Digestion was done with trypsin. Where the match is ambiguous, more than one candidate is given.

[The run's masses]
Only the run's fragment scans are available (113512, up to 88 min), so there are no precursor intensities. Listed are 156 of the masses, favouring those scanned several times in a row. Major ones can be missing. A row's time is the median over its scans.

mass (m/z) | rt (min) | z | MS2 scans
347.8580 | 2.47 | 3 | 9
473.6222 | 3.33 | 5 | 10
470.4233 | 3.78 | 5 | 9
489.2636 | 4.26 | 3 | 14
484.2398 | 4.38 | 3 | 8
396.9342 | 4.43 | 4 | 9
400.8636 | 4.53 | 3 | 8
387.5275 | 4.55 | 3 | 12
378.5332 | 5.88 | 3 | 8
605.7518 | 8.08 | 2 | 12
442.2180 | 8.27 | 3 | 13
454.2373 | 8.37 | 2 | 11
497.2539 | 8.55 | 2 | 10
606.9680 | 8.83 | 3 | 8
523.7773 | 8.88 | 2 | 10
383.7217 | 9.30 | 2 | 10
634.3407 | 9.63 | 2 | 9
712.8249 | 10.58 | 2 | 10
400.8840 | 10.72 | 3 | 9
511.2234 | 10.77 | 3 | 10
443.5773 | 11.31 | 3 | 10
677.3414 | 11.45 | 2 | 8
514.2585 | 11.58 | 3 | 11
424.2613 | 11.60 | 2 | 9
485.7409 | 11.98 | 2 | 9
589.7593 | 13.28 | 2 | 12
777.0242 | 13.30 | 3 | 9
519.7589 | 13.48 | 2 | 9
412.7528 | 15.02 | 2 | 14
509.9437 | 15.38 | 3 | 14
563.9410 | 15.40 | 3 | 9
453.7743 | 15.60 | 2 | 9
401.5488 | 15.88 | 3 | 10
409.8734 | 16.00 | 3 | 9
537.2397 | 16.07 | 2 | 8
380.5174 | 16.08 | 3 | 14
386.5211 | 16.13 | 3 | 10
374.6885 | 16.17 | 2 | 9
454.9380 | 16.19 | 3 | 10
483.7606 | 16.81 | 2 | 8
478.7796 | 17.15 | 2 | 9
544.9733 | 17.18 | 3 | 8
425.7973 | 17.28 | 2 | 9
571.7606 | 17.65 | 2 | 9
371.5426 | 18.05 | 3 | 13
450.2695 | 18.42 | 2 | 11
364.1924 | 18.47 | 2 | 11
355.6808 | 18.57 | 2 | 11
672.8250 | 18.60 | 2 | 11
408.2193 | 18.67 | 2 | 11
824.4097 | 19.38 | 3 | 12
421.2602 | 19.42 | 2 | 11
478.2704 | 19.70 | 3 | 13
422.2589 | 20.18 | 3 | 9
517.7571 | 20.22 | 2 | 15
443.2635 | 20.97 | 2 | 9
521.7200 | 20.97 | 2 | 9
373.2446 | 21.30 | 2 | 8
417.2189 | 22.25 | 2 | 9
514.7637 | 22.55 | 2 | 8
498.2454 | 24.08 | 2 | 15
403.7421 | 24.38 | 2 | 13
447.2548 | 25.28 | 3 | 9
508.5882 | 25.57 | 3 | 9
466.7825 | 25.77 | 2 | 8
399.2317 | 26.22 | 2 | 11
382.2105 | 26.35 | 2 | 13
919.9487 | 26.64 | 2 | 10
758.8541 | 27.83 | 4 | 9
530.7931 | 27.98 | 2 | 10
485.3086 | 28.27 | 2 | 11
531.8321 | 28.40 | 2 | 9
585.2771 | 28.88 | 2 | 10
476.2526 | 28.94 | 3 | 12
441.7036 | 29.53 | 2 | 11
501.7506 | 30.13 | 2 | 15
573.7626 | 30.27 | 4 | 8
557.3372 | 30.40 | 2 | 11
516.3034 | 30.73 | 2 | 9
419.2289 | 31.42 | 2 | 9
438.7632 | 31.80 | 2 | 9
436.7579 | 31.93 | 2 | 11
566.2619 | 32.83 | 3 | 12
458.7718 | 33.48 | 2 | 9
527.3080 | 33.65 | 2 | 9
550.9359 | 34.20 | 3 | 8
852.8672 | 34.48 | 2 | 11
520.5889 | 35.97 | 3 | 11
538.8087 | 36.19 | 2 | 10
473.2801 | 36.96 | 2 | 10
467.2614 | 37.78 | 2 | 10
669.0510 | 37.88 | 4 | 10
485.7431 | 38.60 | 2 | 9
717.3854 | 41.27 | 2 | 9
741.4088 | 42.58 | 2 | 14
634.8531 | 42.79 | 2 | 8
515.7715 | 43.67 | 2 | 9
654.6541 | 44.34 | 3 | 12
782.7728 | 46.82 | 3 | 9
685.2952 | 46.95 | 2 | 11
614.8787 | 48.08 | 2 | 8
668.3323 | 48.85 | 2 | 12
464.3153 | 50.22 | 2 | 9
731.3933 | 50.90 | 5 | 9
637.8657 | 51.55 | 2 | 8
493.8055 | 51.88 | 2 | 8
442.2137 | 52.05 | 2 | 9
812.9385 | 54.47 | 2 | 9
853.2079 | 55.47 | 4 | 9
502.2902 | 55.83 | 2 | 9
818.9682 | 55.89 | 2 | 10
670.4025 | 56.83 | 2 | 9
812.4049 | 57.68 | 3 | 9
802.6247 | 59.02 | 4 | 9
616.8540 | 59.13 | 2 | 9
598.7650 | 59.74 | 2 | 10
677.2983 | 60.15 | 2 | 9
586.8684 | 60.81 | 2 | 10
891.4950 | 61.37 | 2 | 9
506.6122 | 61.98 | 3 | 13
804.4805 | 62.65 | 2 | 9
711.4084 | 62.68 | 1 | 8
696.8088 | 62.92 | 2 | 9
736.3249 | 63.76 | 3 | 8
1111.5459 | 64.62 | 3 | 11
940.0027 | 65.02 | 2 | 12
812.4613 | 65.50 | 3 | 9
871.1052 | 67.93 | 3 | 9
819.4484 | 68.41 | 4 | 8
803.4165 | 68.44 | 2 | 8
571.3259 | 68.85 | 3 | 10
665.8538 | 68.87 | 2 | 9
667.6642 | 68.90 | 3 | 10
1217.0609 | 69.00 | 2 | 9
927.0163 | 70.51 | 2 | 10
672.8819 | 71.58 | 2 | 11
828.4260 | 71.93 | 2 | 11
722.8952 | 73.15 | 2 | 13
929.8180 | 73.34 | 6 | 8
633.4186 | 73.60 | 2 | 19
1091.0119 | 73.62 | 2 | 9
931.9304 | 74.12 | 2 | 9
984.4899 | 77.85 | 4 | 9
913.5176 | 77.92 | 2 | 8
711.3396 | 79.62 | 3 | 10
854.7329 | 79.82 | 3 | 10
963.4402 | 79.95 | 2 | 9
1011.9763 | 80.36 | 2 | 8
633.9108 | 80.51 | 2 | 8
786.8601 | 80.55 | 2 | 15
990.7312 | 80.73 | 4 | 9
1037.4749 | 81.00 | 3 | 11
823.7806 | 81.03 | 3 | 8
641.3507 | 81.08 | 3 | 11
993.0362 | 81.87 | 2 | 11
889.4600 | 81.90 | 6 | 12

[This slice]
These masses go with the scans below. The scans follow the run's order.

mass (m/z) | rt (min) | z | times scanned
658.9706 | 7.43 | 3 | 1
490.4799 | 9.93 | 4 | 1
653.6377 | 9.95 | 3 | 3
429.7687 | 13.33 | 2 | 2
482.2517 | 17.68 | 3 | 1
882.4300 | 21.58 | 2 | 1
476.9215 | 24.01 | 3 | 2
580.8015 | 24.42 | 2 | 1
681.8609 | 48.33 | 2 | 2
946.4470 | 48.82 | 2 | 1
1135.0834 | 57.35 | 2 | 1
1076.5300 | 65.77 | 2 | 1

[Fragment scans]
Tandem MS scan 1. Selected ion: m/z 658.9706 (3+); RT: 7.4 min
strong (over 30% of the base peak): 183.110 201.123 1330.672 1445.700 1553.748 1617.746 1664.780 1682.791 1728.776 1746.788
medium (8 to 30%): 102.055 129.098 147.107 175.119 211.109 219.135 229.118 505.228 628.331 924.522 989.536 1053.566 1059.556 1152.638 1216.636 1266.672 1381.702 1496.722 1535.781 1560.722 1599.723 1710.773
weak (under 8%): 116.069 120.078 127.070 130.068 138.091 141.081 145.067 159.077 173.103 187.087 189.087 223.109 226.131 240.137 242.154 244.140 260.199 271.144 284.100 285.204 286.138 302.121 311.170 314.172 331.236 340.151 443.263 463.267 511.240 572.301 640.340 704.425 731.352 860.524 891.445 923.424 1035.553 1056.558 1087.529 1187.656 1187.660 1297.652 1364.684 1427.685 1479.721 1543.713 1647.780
Best hit: EVEGDDNYERPVM[Oxidation]IHR (99%)
Annotated peaks: 175.119 [y1] | 572.301 [y4] | 924.522 [y7] | 1053.566 [y8] | 1216.636 [y9] | 1330.672 [y10] | 1445.700 [y11] | 1560.722 [y12] | 1617.746 [y13] | 1746.788 [y14] | 923.424 [y15++] | 229.118 [b2] | 704.425 [y6-CH4SO] | 860.524 [y7-CH4SO] | 1035.553 [y8-H2O] | 1266.672 [y10-CH4SO] | 1381.702 [y11-CH4SO] | 1427.685 [y11-H2O] | 1496.722 [y12-CH4SO] | 1543.713 [y12-NH3] | 1553.748 [y13-CH4SO] | 1599.723 [y13-H2O] | 1682.791 [y14-CH4SO] | 1728.776 [y14-H2O] | 211.109 [b2-H2O] | 340.151 [b3-H2O] | 102.055 [a1] | 201.123 [a2] | 286.138 [internal-VEG]

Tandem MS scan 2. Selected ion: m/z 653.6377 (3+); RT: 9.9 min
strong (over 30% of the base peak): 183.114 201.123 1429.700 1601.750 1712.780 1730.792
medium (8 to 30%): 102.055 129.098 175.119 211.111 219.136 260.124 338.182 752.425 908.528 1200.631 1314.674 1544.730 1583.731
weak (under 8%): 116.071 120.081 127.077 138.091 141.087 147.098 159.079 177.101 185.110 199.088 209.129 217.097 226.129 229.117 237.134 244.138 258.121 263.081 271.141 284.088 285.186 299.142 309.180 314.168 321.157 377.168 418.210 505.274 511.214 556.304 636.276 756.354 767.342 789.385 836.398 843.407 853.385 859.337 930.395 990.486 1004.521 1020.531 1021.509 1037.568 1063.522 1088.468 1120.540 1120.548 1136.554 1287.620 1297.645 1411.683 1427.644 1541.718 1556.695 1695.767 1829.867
Relative to scan 1, the neutral mass is about 16.00 Da lighter. Shared peaks include scan 1's b2 and y1. Shifted by that mass: that scan's y4 to 556.304, y7 to 908.528, y8 to 1037.568, y9 to 1200.631, y10 to 1314.674.
Best hit: EVEGDDNYERPVMIHR (99%)
Annotated peaks: 175.119 [y1] | 556.304 [y4] | 752.425 [y6] | 908.528 [y7] | 1037.568 [y8] | 1200.631 [y9] | 1314.674 [y10] | 1429.700 [y11] | 1544.730 [y12] | 1601.750 [y13] | 1730.792 [y14] | 1829.867 [y15] | 229.117 [b2] | 1297.645 [y10-NH3] | 1411.683 [y11-H2O] | 1583.731 [y13-H2O] | 1712.780 [y14-H2O] | 102.055 [a1] | 201.123 [a2]

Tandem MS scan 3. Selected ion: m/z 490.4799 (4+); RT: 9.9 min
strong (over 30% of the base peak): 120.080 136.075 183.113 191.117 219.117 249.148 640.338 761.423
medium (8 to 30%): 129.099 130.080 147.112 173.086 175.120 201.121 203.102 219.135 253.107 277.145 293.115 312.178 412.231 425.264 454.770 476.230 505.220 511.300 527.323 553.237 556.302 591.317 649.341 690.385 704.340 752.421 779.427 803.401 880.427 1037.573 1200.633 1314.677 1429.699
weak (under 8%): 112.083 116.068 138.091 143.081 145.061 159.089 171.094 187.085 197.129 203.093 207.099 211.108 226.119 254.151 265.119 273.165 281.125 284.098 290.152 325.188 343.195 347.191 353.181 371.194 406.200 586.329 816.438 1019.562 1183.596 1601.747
The same neutral mass as scan 2, in a different charge state and at about the same time. The peaks in common include scan 2's y1, y4, y6, y8, y9, y10, y11 and y13.
Best hit: EVEGDDNYERPVMIHR (99%)
Annotated peaks: 175.120 [y1] | 312.178 [y2] | 425.264 [y3] | 556.302 [y4] | 752.421 [y6] | 454.770 [y7++] | 1037.573 [y8] | 1200.633 [y9] | 1314.677 [y10] | 1429.699 [y11] | 1601.747 [y13] | 1019.562 [y8-H2O] | 1183.596 [y9-NH3] | 211.108 [b2-H2O] | 201.121 [a2] | 136.075 [immonium Y]

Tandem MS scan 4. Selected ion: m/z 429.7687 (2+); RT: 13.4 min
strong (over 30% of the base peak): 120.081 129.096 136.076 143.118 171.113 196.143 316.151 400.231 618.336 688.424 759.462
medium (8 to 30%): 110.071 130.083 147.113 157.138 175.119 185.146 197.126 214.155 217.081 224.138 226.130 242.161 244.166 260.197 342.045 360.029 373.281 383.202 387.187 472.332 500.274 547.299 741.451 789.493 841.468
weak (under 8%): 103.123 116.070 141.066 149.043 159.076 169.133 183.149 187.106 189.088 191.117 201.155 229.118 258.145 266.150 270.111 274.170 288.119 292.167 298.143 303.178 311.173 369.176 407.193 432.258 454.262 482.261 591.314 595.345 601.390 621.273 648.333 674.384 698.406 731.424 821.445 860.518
Best hit: VASEVLIK (99%)
Annotated peaks: 147.113 [y1] | 260.197 [y2] | 373.281 [y3] | 601.390 [y5] | 688.424 [y6] | 759.462 [y7] | 171.113 [b2] | 258.145 [b3] | 387.187 [b4] | 741.451 [y7-H2O] | 369.176 [b4-H2O] | 143.118 [a2] | 270.111 [internal-ASE-H2O] | 288.119 [internal-ASE] | 316.151 [internal-SEV]

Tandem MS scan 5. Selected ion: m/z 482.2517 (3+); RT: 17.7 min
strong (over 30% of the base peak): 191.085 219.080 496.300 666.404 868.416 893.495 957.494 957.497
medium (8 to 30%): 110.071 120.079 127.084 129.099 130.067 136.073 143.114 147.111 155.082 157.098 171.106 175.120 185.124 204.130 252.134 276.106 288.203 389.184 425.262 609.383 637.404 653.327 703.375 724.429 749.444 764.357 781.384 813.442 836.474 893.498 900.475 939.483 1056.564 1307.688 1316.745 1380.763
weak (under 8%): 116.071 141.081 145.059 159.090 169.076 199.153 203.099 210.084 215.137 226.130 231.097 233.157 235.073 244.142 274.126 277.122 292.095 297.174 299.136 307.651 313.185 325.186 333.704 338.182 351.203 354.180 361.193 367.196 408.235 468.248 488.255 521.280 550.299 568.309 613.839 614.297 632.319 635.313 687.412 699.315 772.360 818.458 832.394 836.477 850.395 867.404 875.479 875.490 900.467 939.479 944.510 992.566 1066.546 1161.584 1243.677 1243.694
Best hit: no reliable match

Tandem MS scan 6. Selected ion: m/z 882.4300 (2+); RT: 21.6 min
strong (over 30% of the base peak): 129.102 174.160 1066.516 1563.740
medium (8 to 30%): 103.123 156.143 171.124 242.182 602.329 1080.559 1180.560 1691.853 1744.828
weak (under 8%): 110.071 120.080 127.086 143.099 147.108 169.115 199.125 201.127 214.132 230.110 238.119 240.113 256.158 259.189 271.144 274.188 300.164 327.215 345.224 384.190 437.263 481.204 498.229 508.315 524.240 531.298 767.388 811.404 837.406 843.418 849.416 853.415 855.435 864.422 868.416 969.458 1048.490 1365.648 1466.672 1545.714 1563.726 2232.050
Best hit: TVPTGQNPTGSSLSFDR (99%)
Annotated peaks: 524.240 [y4] | 811.404 [y7] | 868.416 [y8] | 969.458 [y9] | 1066.516 [y10] | 1180.560 [y11] | 1365.648 [y13] | 1466.672 [y14] | 1563.740 [y15] | 1048.490 [y10-H2O] | 1545.714 [y15-H2O] | 384.190 [internal-PTGQ] | 498.229 [internal-PTGQN] | 120.080 [immonium F]

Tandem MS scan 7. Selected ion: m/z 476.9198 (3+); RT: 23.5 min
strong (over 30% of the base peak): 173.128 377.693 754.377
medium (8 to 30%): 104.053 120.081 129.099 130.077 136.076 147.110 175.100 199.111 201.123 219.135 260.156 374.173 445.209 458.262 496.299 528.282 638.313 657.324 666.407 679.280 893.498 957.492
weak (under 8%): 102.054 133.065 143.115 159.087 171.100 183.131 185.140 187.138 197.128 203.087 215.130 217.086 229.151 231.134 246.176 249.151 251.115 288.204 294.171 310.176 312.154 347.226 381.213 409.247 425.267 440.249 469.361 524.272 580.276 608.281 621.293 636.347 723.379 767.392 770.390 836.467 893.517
Best hit: MAGLVGSM[Oxidation]GIAHLR (90%)
Annotated peaks: 288.204 [y2] | 425.267 [y3] | 496.299 [y4] | 666.407 [y6] | 957.492 [y9] | 203.087 [b2] | 893.498 [y9-CH4SO] | 104.053 [immonium M]
Probable co-eluting peptide: SIPEFAYK, charge 2, m/z 477.75; its peaks: 201.123 [b2] | 310.176 [y2] | 381.213 [y3] | 528.282 [y4] | 657.324 [y5] | 754.377 [y6]

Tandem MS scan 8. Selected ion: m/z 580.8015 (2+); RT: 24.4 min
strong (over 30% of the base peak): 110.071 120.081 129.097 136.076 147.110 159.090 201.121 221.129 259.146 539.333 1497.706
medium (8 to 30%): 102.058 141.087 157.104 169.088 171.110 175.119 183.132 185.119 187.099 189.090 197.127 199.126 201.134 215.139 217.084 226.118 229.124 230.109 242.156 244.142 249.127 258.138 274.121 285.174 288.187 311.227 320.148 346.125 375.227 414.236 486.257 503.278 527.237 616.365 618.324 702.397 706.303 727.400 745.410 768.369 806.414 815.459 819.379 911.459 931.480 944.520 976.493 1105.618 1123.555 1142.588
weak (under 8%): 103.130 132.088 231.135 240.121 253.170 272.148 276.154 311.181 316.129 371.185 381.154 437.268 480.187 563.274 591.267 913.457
Best hit: QTWEIQVEK (90%)
Annotated peaks: 147.110 [y1] | 276.154 [y2] | 375.227 [y3] | 503.278 [y4] | 616.365 [y5] | 745.410 [y6] | 931.480 [y7] | 230.109 [b2] | 486.257 [y4-NH3] | 727.400 [y6-H2O] | 913.457 [y7-H2O] | 768.369 [b6-H2O] | 159.090 [immonium W]

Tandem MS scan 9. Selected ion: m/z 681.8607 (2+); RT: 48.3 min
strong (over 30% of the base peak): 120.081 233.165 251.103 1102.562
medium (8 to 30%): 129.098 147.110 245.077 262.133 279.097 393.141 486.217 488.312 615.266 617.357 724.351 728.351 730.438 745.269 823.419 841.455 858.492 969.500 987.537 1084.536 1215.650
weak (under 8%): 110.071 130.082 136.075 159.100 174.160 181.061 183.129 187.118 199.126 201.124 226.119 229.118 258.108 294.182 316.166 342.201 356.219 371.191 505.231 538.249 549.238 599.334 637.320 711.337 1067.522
Best hit: FIDEQLELLDK (99%)
Annotated peaks: 147.110 [y1] | 488.312 [y4] | 617.357 [y5] | 730.438 [y6] | 858.492 [y7] | 987.537 [y8] | 1102.562 [y9] | 1215.650 [y10] | 505.231 [b4] | 599.334 [y5-H2O] | 841.455 [y7-NH3] | 728.351 [b6-H2O] | 233.165 [a2] | 201.124 [internal-ID-CO] | 229.118 [internal-ID] | 245.077 [internal-DE] | 258.108 [internal-EQ] | 342.201 [internal-LLD] | 356.219 [internal-LEL] | 371.191 [internal-EQL] | 486.217 [internal-IDEQ] | 120.081 [immonium F]

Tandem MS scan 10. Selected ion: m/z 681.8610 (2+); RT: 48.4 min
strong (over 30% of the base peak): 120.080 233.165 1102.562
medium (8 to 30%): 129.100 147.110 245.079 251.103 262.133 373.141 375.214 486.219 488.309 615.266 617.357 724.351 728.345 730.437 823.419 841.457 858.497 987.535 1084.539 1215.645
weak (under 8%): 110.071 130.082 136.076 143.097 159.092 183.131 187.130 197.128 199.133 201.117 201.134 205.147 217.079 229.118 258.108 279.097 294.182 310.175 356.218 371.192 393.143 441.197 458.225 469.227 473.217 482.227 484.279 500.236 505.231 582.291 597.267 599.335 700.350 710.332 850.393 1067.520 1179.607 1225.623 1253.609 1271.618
The same precursor as scan 9 and at about the same time. Shared peaks include scan 9's y1, y4, y5, y6, y7, y8, y9 and y10.
Best hit: FIDEQLELLDK (99%)
Annotated peaks: 147.110 [y1] | 488.309 [y4] | 617.357 [y5] | 730.437 [y6] | 858.497 [y7] | 987.535 [y8] | 1102.562 [y9] | 1215.645 [y10] | 505.231 [b4] | 599.335 [y5-H2O] | 841.457 [y7-NH3] | 1084.539 [b9-NH3] | 233.165 [a2] | 229.118 [internal-ID] | 245.079 [internal-DE] | 258.108 [internal-EQ] | 356.218 [internal-LEL] | 371.192 [internal-EQL] | 484.279 [internal-QLEL] | 486.219 [internal-IDEQ] | 500.236 [internal-EQLE] | 120.080 [immonium F]

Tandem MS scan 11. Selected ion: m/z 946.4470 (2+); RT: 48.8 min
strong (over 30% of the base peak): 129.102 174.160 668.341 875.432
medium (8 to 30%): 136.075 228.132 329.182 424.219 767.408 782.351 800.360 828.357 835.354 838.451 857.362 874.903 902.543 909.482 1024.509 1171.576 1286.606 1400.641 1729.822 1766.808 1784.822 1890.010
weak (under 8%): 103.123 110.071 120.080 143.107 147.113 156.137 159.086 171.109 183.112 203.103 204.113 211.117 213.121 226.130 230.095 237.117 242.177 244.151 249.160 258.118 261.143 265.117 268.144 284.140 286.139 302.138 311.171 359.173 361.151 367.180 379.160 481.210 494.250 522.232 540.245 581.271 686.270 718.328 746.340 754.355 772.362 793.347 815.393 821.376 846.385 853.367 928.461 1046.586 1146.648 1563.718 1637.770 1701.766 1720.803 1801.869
Best hit: INTYNDFDAAVPFGGYK (99%)
Annotated peaks: 147.113 [y1] | 424.219 [y4] | 668.341 [y6] | 767.408 [y7] | 838.451 [y8] | 909.482 [y9] | 1024.509 [y10] | 1171.576 [y11] | 1286.606 [y12] | 1400.641 [y13] | 1563.718 [y14] | 782.351 [y14++] | 228.132 [b2] | 329.182 [b3] | 129.102 [y1-H2O] | 311.171 [b3-H2O] | 359.173 [internal-PFGG] | 361.151 [internal-NTY-H2O] | 379.160 [internal-NTY] | 522.232 [internal-PFGGY] | 120.080 [immonium F] | 136.075 [immonium Y]

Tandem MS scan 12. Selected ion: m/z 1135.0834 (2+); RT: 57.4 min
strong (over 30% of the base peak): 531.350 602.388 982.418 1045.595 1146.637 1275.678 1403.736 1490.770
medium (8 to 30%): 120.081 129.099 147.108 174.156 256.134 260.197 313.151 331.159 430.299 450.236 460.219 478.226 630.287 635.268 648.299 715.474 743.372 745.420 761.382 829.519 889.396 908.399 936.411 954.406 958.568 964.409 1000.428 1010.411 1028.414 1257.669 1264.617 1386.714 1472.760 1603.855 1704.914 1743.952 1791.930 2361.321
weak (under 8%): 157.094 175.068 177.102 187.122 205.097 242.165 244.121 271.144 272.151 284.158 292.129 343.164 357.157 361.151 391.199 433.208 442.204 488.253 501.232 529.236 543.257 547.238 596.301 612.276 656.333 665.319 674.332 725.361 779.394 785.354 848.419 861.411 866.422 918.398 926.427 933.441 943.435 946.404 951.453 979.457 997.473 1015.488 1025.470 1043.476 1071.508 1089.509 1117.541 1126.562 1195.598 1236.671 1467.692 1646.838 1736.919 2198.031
Best hit: SSVGFSTLSQETSENLATGILK (99%)
Annotated peaks: 260.197 [y2] | 430.299 [y4] | 531.350 [y5] | 602.388 [y6] | 715.474 [y7] | 829.519 [y8] | 958.568 [y9] | 1045.595 [y10] | 1146.637 [y11] | 1275.678 [y12] | 1403.736 [y13] | 1490.770 [y14] | 1603.855 [y15] | 1704.914 [y16] | 1791.930 [y17] | 175.068 [b2] | 331.159 [b4] | 478.226 [b5] | 779.394 [b8] | 866.422 [b9] | 1257.669 [y12-H2O] | 1386.714 [y13-NH3] | 1472.760 [y14-H2O] | 256.134 [b3-H2O] | 313.151 [b4-H2O] | 460.219 [b5-H2O] | 648.299 [b7-H2O] | 761.382 [b8-H2O] | 848.419 [b9-H2O] | 450.236 [a5] | 1126.562 [precursor-NH3++] | 177.102 [internal-GF-CO] | 205.097 [internal-GF] | 292.129 [internal-GFS] | 391.199 [internal-SVGF] | 120.081 [immonium F]

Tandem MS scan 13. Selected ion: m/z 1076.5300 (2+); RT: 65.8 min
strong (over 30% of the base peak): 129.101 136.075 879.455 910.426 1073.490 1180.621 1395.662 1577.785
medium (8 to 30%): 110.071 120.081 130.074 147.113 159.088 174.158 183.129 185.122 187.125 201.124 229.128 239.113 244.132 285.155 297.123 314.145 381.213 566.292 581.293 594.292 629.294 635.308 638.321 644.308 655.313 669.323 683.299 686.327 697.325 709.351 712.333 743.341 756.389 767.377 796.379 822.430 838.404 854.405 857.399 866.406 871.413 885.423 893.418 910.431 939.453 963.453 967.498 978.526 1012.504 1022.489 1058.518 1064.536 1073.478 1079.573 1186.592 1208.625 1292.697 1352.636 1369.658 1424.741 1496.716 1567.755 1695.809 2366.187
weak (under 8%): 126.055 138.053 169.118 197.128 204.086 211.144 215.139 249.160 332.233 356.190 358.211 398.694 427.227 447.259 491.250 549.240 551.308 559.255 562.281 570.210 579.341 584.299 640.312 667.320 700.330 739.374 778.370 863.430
Best hit: EVLGNAATPDIMTAWAEAYK picked at isotope +1 (90%)
Annotated peaks: 147.113 [y1] | 381.213 [y3] | 581.293 [y5] | 767.377 [y6] | 838.404 [y7] | 939.453 [y8] | 1395.662 [y12] | 1496.716 [y13] | 1567.755 [y14] | 584.299 [b6] | 756.389 [b8] | 129.101 [y1-H2O] | 566.292 [b6-H2O] | 638.321 [b7-NH3] | 739.374 [b8-NH3] | 1064.536 [b11-NH3] | 201.124 [a2] | 285.155 [internal-LGN] | 314.145 [internal-GNAA] | 356.190 [internal-LGNA] | 629.294 [internal-PDIMTA] | 136.075 [immonium Y]

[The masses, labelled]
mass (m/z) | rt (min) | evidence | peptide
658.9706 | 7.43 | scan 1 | EVEGDDNYERPVM[Oxidation]IHR
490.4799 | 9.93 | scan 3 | EVEGDDNYERPVMIHR
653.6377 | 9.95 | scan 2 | EVEGDDNYERPVMIHR
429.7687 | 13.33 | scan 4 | VASEVLIK
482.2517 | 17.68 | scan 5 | unknown
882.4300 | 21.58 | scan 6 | TVPTGQNPTGSSLSFDR
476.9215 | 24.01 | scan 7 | MAGLVGSM[Oxidation]GIAHLR
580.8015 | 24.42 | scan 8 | QTWEIQVEK
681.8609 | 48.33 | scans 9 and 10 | FIDEQLELLDK
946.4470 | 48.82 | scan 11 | INTYNDFDAAVPFGGYK
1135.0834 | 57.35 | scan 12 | SSVGFSTLSQETSENLATGILK
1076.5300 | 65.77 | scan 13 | EVLGNAATPDIMTAWAEAYK picked at isotope +1